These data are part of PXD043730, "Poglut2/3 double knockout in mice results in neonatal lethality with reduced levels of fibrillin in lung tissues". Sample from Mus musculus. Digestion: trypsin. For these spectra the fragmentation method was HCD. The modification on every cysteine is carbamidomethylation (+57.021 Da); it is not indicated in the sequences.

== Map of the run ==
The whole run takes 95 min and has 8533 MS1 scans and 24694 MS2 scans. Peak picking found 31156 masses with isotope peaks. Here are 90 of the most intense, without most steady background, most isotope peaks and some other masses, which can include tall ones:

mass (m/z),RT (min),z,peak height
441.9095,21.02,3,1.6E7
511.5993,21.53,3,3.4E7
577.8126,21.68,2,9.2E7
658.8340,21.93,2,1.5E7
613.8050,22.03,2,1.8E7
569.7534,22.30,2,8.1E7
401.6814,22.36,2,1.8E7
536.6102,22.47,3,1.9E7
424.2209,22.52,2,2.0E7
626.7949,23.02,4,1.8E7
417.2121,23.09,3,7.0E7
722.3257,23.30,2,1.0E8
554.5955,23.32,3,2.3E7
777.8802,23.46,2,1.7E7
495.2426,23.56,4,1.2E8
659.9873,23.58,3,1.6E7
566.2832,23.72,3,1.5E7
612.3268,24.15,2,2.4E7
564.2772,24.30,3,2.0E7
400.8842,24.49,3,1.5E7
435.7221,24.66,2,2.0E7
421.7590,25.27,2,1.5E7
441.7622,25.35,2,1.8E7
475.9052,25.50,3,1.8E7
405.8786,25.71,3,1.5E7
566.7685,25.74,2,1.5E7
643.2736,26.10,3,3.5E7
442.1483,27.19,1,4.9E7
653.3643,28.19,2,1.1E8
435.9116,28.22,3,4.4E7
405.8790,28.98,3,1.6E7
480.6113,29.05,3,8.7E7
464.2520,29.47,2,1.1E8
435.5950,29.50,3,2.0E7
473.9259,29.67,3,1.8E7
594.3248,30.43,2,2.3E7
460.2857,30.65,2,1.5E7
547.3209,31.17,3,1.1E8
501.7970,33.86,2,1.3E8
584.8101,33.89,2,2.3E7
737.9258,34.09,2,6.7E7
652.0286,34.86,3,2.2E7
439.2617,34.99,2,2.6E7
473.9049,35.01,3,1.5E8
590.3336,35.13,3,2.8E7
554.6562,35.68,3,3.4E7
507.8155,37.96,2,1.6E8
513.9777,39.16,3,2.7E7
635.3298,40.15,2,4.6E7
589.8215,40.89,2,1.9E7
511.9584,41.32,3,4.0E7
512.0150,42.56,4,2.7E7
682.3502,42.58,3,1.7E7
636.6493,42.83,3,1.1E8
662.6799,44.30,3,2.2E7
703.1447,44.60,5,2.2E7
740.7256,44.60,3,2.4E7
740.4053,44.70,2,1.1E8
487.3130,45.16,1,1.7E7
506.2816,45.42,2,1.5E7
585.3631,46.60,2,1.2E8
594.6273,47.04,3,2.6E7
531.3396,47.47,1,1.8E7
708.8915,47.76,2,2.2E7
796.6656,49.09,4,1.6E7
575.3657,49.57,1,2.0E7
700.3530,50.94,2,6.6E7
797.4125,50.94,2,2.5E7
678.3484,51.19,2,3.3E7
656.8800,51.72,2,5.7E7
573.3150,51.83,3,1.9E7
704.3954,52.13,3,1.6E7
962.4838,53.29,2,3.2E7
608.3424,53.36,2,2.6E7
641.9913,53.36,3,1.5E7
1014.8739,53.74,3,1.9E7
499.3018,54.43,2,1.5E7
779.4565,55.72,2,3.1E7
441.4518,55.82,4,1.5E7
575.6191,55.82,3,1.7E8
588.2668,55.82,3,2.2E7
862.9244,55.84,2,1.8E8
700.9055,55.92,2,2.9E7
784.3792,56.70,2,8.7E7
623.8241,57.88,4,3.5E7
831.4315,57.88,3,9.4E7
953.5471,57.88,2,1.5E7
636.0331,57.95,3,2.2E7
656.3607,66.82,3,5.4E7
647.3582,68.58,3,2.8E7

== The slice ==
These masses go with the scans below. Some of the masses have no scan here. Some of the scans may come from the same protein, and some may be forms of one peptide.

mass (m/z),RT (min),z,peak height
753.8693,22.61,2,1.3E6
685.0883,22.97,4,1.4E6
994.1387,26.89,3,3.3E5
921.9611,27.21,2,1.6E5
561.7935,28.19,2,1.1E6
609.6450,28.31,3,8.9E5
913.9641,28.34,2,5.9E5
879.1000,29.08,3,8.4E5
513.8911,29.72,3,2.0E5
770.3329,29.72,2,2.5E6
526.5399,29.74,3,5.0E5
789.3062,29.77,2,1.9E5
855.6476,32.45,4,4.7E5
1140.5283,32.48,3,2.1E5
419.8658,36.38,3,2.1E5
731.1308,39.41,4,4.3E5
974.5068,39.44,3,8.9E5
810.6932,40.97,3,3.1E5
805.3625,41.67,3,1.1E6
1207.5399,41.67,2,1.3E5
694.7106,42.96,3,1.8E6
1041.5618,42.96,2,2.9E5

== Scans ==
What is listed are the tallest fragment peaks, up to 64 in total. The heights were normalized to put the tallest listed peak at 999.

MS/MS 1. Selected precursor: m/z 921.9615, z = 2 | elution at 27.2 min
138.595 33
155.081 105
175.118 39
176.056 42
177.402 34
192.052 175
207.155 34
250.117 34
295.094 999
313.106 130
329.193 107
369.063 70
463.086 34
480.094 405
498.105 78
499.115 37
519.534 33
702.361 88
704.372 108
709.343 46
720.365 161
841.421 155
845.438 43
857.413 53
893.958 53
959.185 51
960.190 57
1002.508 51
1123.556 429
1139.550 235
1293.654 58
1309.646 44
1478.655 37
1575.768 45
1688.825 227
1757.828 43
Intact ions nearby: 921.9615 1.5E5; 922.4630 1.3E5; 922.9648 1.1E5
Matched peaks: 175.118 -> y1 +R; 329.193 -> y3 +PG; 841.421 -> y9; 1123.556 -> y12 +PGQ; 1293.654 -> y14 +GL; 1575.768 -> y17 +GPQ; 1688.825 -> y18 +P(ox); 155.081 -> b2 +GP; 720.365 -> b8; 1002.508 -> b11 +PGQ; 250.117 -> b3-H2O; 702.361 -> b8-H2O; 857.413 -> b10-NH3; 1139.550 -> b13-NH3
Rank 1: GPP(ox)GPQGLPGQPGTAGEPGR
Confidence: uncertain
Could also be: none close

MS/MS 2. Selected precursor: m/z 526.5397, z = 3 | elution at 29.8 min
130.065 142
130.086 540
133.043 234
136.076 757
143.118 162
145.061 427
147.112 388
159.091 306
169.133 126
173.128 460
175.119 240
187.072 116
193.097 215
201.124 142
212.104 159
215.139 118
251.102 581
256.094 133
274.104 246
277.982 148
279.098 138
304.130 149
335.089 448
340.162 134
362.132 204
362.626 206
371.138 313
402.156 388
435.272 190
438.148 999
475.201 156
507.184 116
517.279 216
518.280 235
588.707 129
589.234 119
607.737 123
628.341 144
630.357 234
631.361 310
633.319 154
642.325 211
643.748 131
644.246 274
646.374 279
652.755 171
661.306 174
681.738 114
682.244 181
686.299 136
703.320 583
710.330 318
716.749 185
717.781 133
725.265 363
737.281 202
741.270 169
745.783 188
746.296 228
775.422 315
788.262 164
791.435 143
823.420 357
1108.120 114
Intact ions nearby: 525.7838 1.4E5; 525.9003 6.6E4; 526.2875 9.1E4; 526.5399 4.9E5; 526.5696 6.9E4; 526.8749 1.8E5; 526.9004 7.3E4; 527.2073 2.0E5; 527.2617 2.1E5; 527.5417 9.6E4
Matched peaks: 147.112 -> y1 +K; 703.320 -> y6; 652.755 -> y10++; 745.783 -> y12++ +GE; 145.061 -> b2 +SG; 274.104 -> b3 +E; 130.086 -> y1-NH3; 475.201 -> y4-NH3; 589.234 -> y5-NH3; 686.299 -> y6-NH3; 643.748 -> y10-H2O++; 644.246 -> y10-NH3++; 737.281 -> y12-NH3++; 256.094 -> b3-H2O; 340.162 -> internal PNQ; 133.043 -> imm. C(cam); 136.076 -> imm. Y; 159.091 -> imm. W
Rank 1: SGEYWVDPNQGCK, carrying a calcium ion in place of two protons (+37.947 Da) at an undetermined site
Confidence: uncertain
Could also be: none close

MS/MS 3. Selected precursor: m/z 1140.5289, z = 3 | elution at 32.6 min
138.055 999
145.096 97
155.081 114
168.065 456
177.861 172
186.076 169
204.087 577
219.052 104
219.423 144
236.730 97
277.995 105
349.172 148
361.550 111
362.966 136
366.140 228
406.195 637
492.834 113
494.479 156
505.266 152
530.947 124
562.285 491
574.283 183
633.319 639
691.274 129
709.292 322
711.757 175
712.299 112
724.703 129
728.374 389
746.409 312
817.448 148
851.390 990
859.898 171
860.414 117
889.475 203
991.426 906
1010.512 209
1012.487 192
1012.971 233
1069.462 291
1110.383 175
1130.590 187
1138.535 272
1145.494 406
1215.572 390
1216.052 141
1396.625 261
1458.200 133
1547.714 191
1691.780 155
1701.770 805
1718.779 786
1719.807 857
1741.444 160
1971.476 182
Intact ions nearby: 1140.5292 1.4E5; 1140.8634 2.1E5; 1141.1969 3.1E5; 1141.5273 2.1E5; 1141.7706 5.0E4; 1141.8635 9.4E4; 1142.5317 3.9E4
Matched peaks: no assignments
Rank 1: no confident match

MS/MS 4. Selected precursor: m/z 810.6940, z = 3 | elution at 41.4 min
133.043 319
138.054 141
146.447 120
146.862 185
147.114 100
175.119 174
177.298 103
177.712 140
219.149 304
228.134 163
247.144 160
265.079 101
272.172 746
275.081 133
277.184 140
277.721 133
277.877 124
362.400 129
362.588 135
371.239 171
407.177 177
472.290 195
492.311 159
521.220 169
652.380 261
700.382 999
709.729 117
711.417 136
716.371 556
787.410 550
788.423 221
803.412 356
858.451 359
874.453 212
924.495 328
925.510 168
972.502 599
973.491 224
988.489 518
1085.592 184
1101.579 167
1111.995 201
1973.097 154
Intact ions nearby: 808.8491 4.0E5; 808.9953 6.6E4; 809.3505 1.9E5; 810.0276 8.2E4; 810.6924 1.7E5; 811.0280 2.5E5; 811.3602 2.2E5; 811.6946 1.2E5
Matched peaks: 175.119 -> y1 +R; 272.172 -> y2 +P; 371.239 -> y3 +V; 472.290 -> y4 +T; 700.382 -> y6 +PM; 787.410 -> y7 +S; 858.451 -> y8 +A; 972.502 -> y9 +N; 1085.592 -> y10 +I; 247.144 -> b2 +VF; 407.177 -> b3 +C; 521.220 -> b4 +N; 228.134 -> y4-NH3++; 219.149 -> a2; 275.081 -> internal CN; 133.043 -> imm. C(cam)
Rank 1: VFCNM(ox)ETGETCINASPMTVPR
Confidence: uncertain
Could also be: VFCNMETGETCINASPM(ox)TVPR (uncertain)
The fragments leave the site open.

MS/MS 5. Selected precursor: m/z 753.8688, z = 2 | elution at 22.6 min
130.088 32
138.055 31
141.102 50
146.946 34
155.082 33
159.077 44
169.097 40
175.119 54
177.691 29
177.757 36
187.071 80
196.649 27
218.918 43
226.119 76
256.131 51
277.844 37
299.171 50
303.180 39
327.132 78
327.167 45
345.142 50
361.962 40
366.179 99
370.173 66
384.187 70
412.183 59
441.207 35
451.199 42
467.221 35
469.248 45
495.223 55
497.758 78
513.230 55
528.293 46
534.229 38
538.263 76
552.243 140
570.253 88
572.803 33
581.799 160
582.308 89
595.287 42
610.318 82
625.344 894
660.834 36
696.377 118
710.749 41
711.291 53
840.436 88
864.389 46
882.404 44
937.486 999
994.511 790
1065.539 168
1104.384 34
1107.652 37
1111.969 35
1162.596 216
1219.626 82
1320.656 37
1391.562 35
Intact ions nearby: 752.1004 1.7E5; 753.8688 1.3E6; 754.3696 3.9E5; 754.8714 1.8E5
Matched peaks: 175.119 -> y1 +R; 303.180 -> y3 +GA; 528.293 -> y6 +GPA; 625.344 -> y7 +P; 696.377 -> y8 +A; 840.436 -> y10 +SG; 937.486 -> y11 +P; 469.248 -> y11++; 994.511 -> y12 +G; 497.758 -> y12++; 1065.539 -> y13 +A; 1162.596 -> y14 +P; 581.799 -> y14++; 1219.626 -> y15 +G; 610.318 -> y15++; 1320.656 -> y16 +T; 660.834 -> y16++; 187.071 -> b2 +GE; 345.142 -> b4 +TG; 513.230 -> b6 +PA; 570.253 -> b7 +G; 882.404 -> b11; 572.803 -> y14-H2O++; 327.132 -> b4-H2O; 495.223 -> b6-H2O; 552.243 -> b7-H2O; 864.389 -> b11-H2O; 159.077 -> a2; 141.102 -> internal PA-CO; 155.082 -> internal GP; 169.097 -> internal PA; 226.119 -> internal GPA; 256.131 -> internal TGP; 327.167 -> internal TGPA
Rank 1: GETGPAGPSGAPGPAGAR
Confidence: secure
Could also be: none close

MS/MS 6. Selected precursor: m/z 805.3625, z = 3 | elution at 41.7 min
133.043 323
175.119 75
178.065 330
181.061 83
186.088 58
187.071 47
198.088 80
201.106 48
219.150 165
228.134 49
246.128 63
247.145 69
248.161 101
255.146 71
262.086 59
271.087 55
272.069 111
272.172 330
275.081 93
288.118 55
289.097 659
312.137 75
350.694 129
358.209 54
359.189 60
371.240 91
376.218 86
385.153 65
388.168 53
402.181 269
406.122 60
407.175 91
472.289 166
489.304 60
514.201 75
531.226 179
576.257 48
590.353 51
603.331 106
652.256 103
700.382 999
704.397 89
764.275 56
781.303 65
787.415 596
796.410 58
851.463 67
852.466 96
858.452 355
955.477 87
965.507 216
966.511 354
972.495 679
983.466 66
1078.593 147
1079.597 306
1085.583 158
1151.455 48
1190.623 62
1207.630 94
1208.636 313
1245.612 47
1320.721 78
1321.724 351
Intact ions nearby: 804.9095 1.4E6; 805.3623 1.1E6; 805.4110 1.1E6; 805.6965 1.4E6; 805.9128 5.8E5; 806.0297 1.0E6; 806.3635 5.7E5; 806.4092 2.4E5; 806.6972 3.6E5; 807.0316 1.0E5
Matched peaks: 175.119 -> y1 +R; 272.172 -> y2 +P; 371.240 -> y3 +V; 472.289 -> y4 +T; 603.331 -> y5 +M; 700.382 -> y6 +P; 350.694 -> y6++; 787.415 -> y7 +S; 858.452 -> y8 +A; 972.495 -> y9 +N; 1085.583 -> y10 +I; 1245.612 -> y11 +C; 247.145 -> b2 +VF; 407.175 -> b3 +C; 652.256 -> b5 +NM; 781.303 -> b6 +E; 255.146 -> y2-NH3; 228.134 -> y4-NH3++; 955.477 -> y9-NH3; 764.275 -> b6-NH3; 1151.455 -> b10-H2O; 219.150 -> a2; 186.088 -> internal NA; 187.071 -> internal GE; 262.086 -> internal TC; 275.081 -> internal CN; 288.118 -> internal ETG; 388.168 -> internal CIN; 406.122 -> internal CNM; 133.043 -> imm. C(cam)
Rank 1: VFCNMETGETCINASPMTVPR
Confidence: secure
Could also be: none close
Further peaks fit a co-eluting peptide: CQLEINFNTLQTK, charge 2, m/z 804.91; its peaks: 248.161 -> y2; 289.097 -> b2; 376.218 -> y3; 402.181 -> b3; 489.304 -> y4; 531.226 -> b4; 590.353 -> y5; 704.397 -> y6; 851.463 -> y7; 965.507 -> y8; 1078.593 -> y9; 1207.630 -> y10; 1320.721 -> y11

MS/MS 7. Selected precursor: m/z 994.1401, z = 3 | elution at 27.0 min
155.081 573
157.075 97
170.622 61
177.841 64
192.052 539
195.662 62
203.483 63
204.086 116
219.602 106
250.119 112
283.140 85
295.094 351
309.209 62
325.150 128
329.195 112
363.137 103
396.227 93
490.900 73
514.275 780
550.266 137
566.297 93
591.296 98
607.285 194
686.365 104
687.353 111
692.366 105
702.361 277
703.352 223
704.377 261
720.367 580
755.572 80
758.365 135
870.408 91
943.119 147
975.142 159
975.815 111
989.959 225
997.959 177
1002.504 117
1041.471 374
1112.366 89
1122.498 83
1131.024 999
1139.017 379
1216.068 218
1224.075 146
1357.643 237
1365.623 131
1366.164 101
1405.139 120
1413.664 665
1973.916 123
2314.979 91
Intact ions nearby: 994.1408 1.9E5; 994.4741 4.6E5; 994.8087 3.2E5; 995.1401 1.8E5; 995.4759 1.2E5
Matched peaks: 329.195 -> y3 +PGR; 514.275 -> y5 +GQ; 870.408 -> y9; 1041.471 -> y11 +GN; 989.959 -> y21++; 1131.024 -> y24++ +PGQ; 1216.068 -> y26++ +GL; 1413.664 -> y30++; 155.081 -> b2 +GP; 325.150 -> b4 +P(ox)G; 550.266 -> b6 +PQ; 607.285 -> b7 +G; 720.367 -> b8 +L; 1002.504 -> b11 +PGQ; 1122.498 -> y24-NH3++; 1405.139 -> y30-NH3++; 250.119 -> b3-H2O; 702.361 -> b8-H2O; 703.352 -> b8-NH3; 283.140 -> internal GPQ; 396.227 -> internal PQGL; 566.297 -> internal P(ox)GPQGL
Rank 1: GPP(ox)GPQGLPGQPGTAGEPGRDGNPGSDGQPGR
Confidence: uncertain
Could also be: none close

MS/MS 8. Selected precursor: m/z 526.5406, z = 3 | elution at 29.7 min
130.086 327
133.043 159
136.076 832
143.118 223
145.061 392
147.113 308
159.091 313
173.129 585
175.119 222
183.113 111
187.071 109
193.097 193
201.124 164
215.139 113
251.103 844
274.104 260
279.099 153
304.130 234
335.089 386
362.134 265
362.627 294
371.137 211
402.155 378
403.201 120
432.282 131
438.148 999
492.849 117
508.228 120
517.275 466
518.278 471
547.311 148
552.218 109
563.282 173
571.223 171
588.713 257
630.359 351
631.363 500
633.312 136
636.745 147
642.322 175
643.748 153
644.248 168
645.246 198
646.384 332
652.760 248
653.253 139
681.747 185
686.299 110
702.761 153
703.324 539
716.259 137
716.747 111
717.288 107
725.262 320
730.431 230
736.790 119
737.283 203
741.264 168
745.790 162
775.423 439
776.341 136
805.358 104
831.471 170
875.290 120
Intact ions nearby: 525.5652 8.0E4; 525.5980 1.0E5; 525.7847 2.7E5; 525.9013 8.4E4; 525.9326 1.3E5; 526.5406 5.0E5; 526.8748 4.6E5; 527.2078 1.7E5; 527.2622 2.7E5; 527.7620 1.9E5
Matched peaks: 147.113 -> y1 +K; 703.324 -> y6; 571.223 -> y9++ +WVD(ca); 652.760 -> y10++ +Y; 717.288 -> y11++ +E; 745.790 -> y12++ +G; 145.061 -> b2 +SG; 274.104 -> b3 +E; 875.290 -> b7; 130.086 -> y1-NH3; 686.299 -> y6-NH3; 643.748 -> y10-H2O++; 644.248 -> y10-NH3++; 736.790 -> y12-H2O++; 737.283 -> y12-NH3++; 133.043 -> imm. C(cam); 136.076 -> imm. Y; 159.091 -> imm. W
Rank 1: SGEYWVDPNQGCK plus a calcium ion in place of two protons (+37.947 Da), site not determined
Confidence: probable
Could also be: none close

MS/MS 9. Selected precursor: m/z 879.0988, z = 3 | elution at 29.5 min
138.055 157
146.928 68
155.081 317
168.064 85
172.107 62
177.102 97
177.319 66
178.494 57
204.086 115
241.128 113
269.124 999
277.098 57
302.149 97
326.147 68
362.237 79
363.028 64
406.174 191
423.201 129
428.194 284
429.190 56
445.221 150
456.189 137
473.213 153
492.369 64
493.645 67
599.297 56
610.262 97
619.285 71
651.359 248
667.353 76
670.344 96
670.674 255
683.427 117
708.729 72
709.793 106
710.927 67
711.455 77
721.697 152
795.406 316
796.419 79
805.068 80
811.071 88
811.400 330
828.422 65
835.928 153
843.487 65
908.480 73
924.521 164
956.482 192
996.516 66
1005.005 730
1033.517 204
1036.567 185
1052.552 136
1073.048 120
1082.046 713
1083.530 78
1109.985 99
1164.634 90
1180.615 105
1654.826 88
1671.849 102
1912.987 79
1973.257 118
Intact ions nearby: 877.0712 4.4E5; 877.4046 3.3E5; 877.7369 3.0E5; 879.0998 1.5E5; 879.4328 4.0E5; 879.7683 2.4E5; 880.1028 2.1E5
Matched peaks: 667.353 -> y7; 811.400 -> y9 +GS; 1052.552 -> y12 +GAI; 1180.615 -> y13 +Q; 835.928 -> y19++; 956.482 -> y22++ +PGS; 1005.005 -> y23++ +P; 1033.517 -> y24++ +G; 1082.046 -> y25++ +P; 811.071 -> y28+++ +PGN; 302.149 -> b3 +GFP; 473.213 -> b5 +GN; 1073.048 -> y25-H2O++; 456.189 -> b5-NH3; 610.262 -> b7-NH3; 177.102 -> a2; 445.221 -> a5; 269.124 -> internal PGN; 326.147 -> internal GNPG; 423.201 -> internal PGNPG
Rank 1: GFPGNPGPPGSPGAAGHQGAIGSP(ox)GPAGPR
Confidence: outside chance
Could also be: GFPGNPGPPGSP(ox)GAAGHQGAIGSPGPAGPR (outside chance)
The fragments leave the site open.

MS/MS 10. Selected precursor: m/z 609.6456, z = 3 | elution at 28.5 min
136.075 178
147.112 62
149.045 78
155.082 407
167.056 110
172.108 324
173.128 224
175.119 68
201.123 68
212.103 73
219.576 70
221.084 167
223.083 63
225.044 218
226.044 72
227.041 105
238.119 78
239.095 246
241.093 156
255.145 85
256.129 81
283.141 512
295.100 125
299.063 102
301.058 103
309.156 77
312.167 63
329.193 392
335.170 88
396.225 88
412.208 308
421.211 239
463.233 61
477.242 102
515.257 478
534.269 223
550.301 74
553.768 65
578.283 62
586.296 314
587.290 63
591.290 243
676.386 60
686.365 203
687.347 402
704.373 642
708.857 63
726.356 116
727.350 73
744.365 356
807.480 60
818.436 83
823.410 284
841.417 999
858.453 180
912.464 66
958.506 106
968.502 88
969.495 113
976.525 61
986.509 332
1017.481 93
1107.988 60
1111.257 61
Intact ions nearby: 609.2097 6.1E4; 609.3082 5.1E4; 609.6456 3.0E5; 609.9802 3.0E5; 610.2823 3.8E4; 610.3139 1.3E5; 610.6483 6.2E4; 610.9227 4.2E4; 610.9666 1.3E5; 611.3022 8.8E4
Matched peaks: 175.119 -> y1 +R; 329.193 -> y3 +PG; 515.257 -> y5 +GE; 586.296 -> y6 +A; 687.347 -> y7 +T; 744.365 -> y8 +G; 841.417 -> y9 +P; 421.211 -> y9++; 155.082 -> b2 +GP; 309.156 -> b4 +PG; 534.269 -> b6 +PQ; 591.290 -> b7 +G; 704.373 -> b8 +L; 858.453 -> b10 +PG; 986.509 -> b11 +Q; 312.167 -> y3-NH3; 335.170 -> y7-H2O++; 726.356 -> y8-H2O; 823.410 -> y9-H2O; 412.208 -> y9-H2O++; 553.768 -> y12-NH3++; 686.365 -> b8-H2O; 968.502 -> b11-H2O; 958.506 -> a11; 238.119 -> internal PGT-H2O; 256.129 -> internal PGT; 283.141 -> internal GPQ; 396.225 -> internal PQGL; 550.301 -> internal PGPQGL
Rank 1: GPPGPQGLPGQPGTAGEPGR
Confidence: secure
Could also be: none close

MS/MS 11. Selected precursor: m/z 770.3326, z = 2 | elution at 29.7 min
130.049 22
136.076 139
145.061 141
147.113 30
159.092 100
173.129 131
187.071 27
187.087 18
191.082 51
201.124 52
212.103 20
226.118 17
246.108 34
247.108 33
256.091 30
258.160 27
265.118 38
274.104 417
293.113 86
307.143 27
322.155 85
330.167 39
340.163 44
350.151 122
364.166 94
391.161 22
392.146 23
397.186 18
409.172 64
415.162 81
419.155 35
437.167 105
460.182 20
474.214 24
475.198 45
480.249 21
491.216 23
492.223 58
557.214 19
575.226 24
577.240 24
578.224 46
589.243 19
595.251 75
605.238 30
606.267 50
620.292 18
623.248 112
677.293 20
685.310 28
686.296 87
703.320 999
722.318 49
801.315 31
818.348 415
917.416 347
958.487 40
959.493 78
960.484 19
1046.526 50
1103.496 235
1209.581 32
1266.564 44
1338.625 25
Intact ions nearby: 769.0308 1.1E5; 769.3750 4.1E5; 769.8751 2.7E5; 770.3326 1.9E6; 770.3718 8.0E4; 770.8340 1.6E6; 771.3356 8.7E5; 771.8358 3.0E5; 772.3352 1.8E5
Relative to scan 8, the neutral mass is about 37.95 Da lighter. Shared peaks include that scan's b2, b3, y1 and y6.
Matched peaks: 147.113 -> y1 +K; 307.143 -> y2 +C; 364.166 -> y3 +G; 492.223 -> y4 +Q; 606.267 -> y5 +N; 703.320 -> y6 +P; 818.348 -> y7 +D; 917.416 -> y8 +V; 1103.496 -> y9 +W; 1266.564 -> y10 +Y; 145.061 -> b2 +SG; 274.104 -> b3 +E; 437.167 -> b4 +Y; 623.248 -> b5 +W; 722.318 -> b6 +V; 474.214 -> y4-H2O; 475.198 -> y4-NH3; 589.243 -> y5-NH3; 686.296 -> y6-NH3; 801.315 -> y7-NH3; 256.091 -> b3-H2O; 419.155 -> b4-H2O; 605.238 -> b5-H2O; 246.108 -> a3; 409.172 -> a4; 595.251 -> a5; 187.071 -> internal GE; 212.103 -> internal PN; 265.118 -> internal EY-CO; 293.113 -> internal EY; 322.155 -> internal YW-CO; 340.163 -> internal PNQ; 350.151 -> internal YW; 397.186 -> internal PNQG; 557.214 -> internal PNQGC; 136.076 -> imm. Y; 159.092 -> imm. W
Rank 1: SGEYWVDPNQGCK
Confidence: secure
Could also be: none close

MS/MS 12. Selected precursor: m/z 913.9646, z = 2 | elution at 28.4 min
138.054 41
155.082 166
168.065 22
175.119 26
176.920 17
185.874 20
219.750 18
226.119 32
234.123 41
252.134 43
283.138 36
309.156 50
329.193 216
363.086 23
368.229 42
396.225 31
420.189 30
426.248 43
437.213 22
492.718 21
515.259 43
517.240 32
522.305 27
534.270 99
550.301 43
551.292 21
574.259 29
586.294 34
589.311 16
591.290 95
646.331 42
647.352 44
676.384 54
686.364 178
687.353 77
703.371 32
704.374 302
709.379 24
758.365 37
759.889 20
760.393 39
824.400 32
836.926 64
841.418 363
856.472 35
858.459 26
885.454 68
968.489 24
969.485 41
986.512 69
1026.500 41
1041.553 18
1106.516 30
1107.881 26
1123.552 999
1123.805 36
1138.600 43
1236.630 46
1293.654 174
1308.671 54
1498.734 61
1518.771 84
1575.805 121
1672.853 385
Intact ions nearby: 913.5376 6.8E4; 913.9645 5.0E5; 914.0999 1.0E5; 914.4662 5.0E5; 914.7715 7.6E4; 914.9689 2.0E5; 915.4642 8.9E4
The same neutral mass as scan 10, at another charge and at about the same time. Shared peaks include that scan's b8, b10, b11, y1, y3, y5, y6 and y9.
Matched peaks: 175.119 -> y1 +R; 329.193 -> y3 +PG; 515.259 -> y5 +GE; 586.294 -> y6 +A; 841.418 -> y9 +PGT; 969.485 -> y10 +Q; 1026.500 -> y11 +G; 1123.552 -> y12 +P; 1236.630 -> y13 +L; 1293.654 -> y14 +G; 1518.771 -> y16 +PQ; 759.889 -> y16++; 1575.805 -> y17 +G; 1672.853 -> y18 +P; 836.926 -> y18++; 885.454 -> y19++ +P; 155.082 -> b2 +GP; 252.134 -> b3 +P; 309.156 -> b4 +G; 534.270 -> b6 +PQ; 591.290 -> b7 +G; 704.374 -> b8 +L; 858.459 -> b10 +PG; 986.512 -> b11 +Q; 1498.734 -> b17; 824.400 -> y9-NH3; 1106.516 -> y12-NH3; 234.123 -> b3-H2O; 517.240 -> b6-NH3; 574.259 -> b7-NH3; 686.364 -> b8-H2O; 968.489 -> b11-H2O; 676.384 -> a8; 226.119 -> internal PQ; 283.138 -> internal GPQ; 396.225 -> internal PQGL; 437.213 -> internal PGPQG; 550.301 -> internal PGPQGL
Rank 1: GPPGPQGLPGQPGTAGEPGR
Confidence: secure
Could also be: none close

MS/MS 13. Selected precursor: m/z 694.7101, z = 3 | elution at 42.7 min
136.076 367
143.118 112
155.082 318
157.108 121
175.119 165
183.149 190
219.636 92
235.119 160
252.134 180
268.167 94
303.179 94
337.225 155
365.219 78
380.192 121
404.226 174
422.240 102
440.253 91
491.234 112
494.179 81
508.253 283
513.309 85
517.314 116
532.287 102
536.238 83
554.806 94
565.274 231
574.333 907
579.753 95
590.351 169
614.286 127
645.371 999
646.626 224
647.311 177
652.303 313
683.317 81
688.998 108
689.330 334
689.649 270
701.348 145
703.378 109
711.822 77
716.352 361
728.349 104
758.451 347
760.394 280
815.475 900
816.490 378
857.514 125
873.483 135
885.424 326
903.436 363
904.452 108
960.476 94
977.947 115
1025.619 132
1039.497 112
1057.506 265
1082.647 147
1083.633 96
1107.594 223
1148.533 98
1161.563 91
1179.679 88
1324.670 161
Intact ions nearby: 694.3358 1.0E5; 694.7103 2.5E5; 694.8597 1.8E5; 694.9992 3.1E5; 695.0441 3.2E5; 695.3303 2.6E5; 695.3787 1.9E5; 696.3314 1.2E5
Matched peaks: 175.119 -> y1 +R; 303.179 -> y3 +GA; 404.226 -> y4 +T; 517.314 -> y5 +L; 574.333 -> y6 +G; 645.371 -> y7 +A; 758.451 -> y8 +I; 815.475 -> y9 +G; 1025.619 -> y11 +PL; 513.309 -> y11++; 1082.647 -> y12 +G; 1179.679 -> y13 +P; 590.351 -> y13++; 155.082 -> b2 +GP; 252.134 -> b3 +P; 380.192 -> b5 +GA; 508.253 -> b6 +Q; 565.274 -> b7 +G; 903.436 -> b11; 1057.506 -> b13 +PG; 1324.670 -> b16 +PLG; 157.108 -> y1-H2O; 491.234 -> b6-NH3; 885.424 -> b11-H2O; 1039.497 -> b13-H2O; 268.167 -> internal GPL; 365.219 -> internal PGPL; 422.240 -> internal PGPLG
Rank 1: GPPGAQGPPGSPGPLGIAGLTGAR
Confidence: secure
Could also be: none close

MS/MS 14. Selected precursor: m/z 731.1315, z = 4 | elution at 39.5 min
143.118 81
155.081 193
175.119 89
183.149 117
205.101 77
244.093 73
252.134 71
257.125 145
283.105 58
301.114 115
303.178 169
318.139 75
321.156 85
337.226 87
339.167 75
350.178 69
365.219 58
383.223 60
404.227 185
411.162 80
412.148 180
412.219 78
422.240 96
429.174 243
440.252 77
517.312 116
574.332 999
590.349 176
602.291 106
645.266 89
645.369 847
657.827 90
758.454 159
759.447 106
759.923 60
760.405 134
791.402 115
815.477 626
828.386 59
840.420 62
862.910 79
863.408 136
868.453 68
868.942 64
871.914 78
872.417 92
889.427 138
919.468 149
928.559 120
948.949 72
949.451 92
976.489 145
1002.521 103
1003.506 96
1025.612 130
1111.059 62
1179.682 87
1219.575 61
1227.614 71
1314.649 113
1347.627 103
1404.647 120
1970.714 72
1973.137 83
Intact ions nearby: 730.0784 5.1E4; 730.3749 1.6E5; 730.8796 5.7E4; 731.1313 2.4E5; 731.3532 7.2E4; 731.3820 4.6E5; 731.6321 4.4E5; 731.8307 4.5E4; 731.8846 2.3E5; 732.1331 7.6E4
Relative to scan 13, the neutral mass is about 839.39 Da heavier. The peaks in common include scan 13's y5, y6, y7, y8, y9, y11, y13 and y13++. Shifted by that mass: that scan's b5 to 1219.575 (b14 here), b6 to 1347.627 (b15 here), b7 to 1404.647 (b16 here).
Matched peaks: 175.119 -> y1 +R; 303.178 -> y3 +GA; 404.227 -> y4 +T; 517.312 -> y5 +L; 574.332 -> y6 +G; 645.369 -> y7 +A; 758.454 -> y8 +I; 815.477 -> y9 +G; 928.559 -> y10 +L; 1025.612 -> y11 +P; 1179.682 -> y13 +PG; 590.349 -> y13++; 244.093 -> b3 +GDA; 301.114 -> b4 +G; 429.174 -> b5 +Q; 1219.575 -> b14; 1347.627 -> b15 +Q; 1404.647 -> b16 +G; 828.386 -> b19++ +PPG; 871.914 -> b20++ +S; 948.949 -> b22++ +PG; 283.105 -> b4-H2O; 411.162 -> b5-H2O; 412.148 -> b5-NH3; 862.910 -> b20-H2O++; 155.081 -> internal PG; 252.134 -> internal GPP; 257.125 -> internal AGQ; 339.167 -> internal PPGS; 365.219 -> internal PGPL; 412.219 -> internal PGEK; 422.240 -> internal PGPLG; 863.408 -> b20-H2O++ 13C; 872.417 -> b20++ 13C; 949.451 -> b22++ 13C
Rank 1: GDAGQPGEKGPPGAQGPPGSPGPLGIAGLTGAR
Confidence: secure
Could also be: none close

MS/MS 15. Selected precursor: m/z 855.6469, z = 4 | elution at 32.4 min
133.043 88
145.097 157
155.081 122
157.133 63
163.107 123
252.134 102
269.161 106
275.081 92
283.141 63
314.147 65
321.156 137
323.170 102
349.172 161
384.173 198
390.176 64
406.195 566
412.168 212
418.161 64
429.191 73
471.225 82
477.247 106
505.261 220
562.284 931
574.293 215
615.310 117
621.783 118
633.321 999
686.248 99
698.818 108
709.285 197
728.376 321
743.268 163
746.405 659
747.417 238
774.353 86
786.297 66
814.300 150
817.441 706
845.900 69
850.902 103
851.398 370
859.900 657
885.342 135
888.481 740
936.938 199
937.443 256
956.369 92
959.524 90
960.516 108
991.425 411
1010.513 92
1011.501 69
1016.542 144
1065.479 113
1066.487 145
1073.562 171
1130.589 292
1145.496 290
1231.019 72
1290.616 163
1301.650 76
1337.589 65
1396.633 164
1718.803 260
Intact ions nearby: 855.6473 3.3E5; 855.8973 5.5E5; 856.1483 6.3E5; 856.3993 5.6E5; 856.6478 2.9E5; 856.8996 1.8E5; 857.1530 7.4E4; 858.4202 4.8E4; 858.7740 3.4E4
Matched peaks: no assignments
Rank 1: unidentified

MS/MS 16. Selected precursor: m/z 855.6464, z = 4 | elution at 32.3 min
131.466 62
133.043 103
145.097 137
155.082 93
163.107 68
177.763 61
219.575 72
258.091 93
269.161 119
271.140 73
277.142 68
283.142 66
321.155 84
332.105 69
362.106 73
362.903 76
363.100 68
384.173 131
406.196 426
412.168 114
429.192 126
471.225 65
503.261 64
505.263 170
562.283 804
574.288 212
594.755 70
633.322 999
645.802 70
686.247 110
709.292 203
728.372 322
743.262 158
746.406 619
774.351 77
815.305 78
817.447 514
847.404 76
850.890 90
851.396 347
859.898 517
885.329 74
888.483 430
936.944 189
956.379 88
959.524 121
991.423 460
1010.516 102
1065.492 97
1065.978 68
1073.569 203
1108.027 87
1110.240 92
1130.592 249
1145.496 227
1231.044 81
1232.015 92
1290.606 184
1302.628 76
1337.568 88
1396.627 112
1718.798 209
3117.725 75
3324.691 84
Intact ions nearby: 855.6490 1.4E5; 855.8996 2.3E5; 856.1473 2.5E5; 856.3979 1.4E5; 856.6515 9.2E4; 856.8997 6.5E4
Matched peaks: no assignments
Rank 1: no peptide assigned

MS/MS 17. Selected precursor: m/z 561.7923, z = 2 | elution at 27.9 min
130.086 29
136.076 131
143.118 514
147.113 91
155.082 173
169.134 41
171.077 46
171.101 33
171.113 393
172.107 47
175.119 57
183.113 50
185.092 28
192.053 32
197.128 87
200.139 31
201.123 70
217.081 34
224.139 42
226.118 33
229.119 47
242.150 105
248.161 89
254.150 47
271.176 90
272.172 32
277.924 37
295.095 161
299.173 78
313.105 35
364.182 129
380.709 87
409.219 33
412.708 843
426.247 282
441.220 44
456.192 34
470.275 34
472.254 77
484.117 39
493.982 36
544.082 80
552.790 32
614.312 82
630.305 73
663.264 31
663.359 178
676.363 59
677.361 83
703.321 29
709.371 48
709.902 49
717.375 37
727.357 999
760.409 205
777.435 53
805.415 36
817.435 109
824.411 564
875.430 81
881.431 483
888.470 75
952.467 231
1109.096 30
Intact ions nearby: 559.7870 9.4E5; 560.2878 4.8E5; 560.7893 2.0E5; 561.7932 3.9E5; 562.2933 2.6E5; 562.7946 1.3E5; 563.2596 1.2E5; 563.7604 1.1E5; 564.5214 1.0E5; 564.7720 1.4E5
Matched peaks: 175.119 -> y1 +R; 272.172 -> y2 +P; 426.247 -> y4 +PG; 630.305 -> y6 +GM(ox); 727.357 -> y7 +P; 364.182 -> y7++; 824.411 -> y8 +P; 412.708 -> y8++; 881.431 -> y9 +G; 441.220 -> y9++; 952.467 -> y10 +A; 171.113 -> b2 +GL; 242.150 -> b3 +A; 299.173 -> b4 +G; 409.219 -> y4-NH3; 663.359 -> y7-CH4SO; 760.409 -> y8-CH4SO; 380.709 -> y8-CH4SO++; 817.435 -> y9-CH4SO; 888.470 -> y10-CH4SO; 224.139 -> b3-H2O; 143.118 -> a2; 271.176 -> a4; 552.790 -> precursor-H2O++; 155.082 -> internal GP; 226.118 -> internal AGP; 456.192 -> internal PGM(ox)PG
Rank 1: GLAGPPGM(ox)PGPR
Confidence: secure
Could also be: none close

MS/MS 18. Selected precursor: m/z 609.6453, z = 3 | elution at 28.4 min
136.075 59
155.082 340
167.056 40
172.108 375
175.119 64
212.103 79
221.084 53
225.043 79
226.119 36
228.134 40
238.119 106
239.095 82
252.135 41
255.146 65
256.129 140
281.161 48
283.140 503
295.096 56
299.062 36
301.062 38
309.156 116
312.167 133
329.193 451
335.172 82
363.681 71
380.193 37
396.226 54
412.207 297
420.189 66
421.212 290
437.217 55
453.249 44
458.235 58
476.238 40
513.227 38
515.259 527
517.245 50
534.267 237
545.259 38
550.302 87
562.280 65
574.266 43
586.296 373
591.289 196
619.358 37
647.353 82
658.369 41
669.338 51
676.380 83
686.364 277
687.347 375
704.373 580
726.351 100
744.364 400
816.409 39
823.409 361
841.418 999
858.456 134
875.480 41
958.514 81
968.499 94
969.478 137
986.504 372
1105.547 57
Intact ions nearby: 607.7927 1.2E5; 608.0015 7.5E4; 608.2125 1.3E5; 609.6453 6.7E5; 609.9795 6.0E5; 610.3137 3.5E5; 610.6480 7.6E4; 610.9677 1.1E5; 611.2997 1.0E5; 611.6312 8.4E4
Same neutral mass as scan 12, in a different charge state and at about the same time. Shared peaks include that scan's b10, b11, y1, y3, y5, y6, y9 and y10.
Matched peaks: 175.119 -> y1 +R; 329.193 -> y3 +PG; 458.235 -> y4 +E; 515.259 -> y5 +G; 586.296 -> y6 +A; 687.347 -> y7 +T; 744.364 -> y8 +G; 841.418 -> y9 +P; 421.212 -> y9++; 969.478 -> y10 +Q; 562.280 -> y12++ +PG; 155.082 -> b2 +GP; 252.135 -> b3 +P; 309.156 -> b4 +G; 534.267 -> b6 +PQ; 591.289 -> b7 +G; 704.373 -> b8 +L; 858.456 -> b10 +PG; 986.504 -> b11 +Q; 312.167 -> y3-NH3; 669.338 -> y7-H2O; 335.172 -> y7-H2O++; 726.351 -> y8-H2O; 363.681 -> y8-H2O++; 823.409 -> y9-H2O; 412.207 -> y9-H2O++; 476.238 -> y10-H2O++; 1105.547 -> y12-H2O; 517.245 -> b6-NH3; 574.266 -> b7-NH3; 686.364 -> b8-H2O; 968.499 -> b11-H2O; 281.161 -> a4; 676.380 -> a8; 958.514 -> a11; 226.119 -> internal PQ; 238.119 -> internal PGT-H2O; 256.129 -> internal PGT; 283.140 -> internal GPQ; 380.193 -> internal PGPQ; 396.226 -> internal PQGL; 437.217 -> internal PGPQG; 550.302 -> internal PGPQGL
Rank 1: GPPGPQGLPGQPGTAGEPGR
Confidence: secure
Could also be: none close

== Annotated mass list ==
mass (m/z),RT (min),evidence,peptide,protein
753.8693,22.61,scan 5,GETGPAGPSGAPGPAGAR,Col3a1
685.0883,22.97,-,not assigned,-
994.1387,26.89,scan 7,GPP(ox)GPQGLPGQPGTAGEPGRDGNPGSDGQPGR (only a guess),"Col3a1, if the peptide is right"
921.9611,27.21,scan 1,GPP(ox)GPQGLPGQPGTAGEPGR (only a guess),"Col3a1, if the peptide is right"
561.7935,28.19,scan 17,GLAGPPGM(ox)PGPR,Col3a1
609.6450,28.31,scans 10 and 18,GPPGPQGLPGQPGTAGEPGR,Col3a1
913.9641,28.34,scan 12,GPPGPQGLPGQPGTAGEPGR,Col3a1
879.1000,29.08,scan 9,GFPGNPGPPGSPGAAGHQGAIGSP(ox)GPAGPR (only a guess),"Col3a1, if the peptide is right"
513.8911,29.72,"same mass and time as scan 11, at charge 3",SGEYWVDPNQGCK,Col3a1
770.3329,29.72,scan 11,SGEYWVDPNQGCK,Col3a1
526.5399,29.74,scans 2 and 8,"SGEYWVDPNQGCK plus a calcium ion in place of two protons (+37.947 Da), site not determined",Col3a1
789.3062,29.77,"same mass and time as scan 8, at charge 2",SGEYWVDPNQGCK + a calcium ion in place of two protons (+37.947 Da) (site open),Col3a1
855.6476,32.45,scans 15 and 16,not assigned,-
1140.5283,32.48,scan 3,not assigned,-
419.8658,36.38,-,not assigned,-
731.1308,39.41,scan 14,GDAGQPGEKGPPGAQGPPGSPGPLGIAGLTGAR,Col3a1
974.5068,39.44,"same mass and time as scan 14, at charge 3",GDAGQPGEKGPPGAQGPPGSPGPLGIAGLTGAR,Col3a1
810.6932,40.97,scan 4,VFCNM(ox)ETGETCINASPMTVPR (site uncertain),Col3a1
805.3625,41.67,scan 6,VFCNMETGETCINASPMTVPR,Col3a1
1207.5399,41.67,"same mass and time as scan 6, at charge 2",VFCNMETGETCINASPMTVPR,Col3a1
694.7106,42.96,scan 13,GPPGAQGPPGSPGPLGIAGLTGAR,Col3a1
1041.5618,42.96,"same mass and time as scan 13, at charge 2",GPPGAQGPPGSPGPLGIAGLTGAR,Col3a1

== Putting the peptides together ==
- Scans 4, 5, 6, 8, 10, 11, 12, 13, 14, 17 and 18: 7 peptides of Collagen alpha-1(III) chain (Col3a1, P08121). These scans cover residues 923-967, 992-1011, 1064-1081, 1272-1284 and 1290-1310 of its 1464 residues. Scans 1, 2, 7 and 9 may belong here too.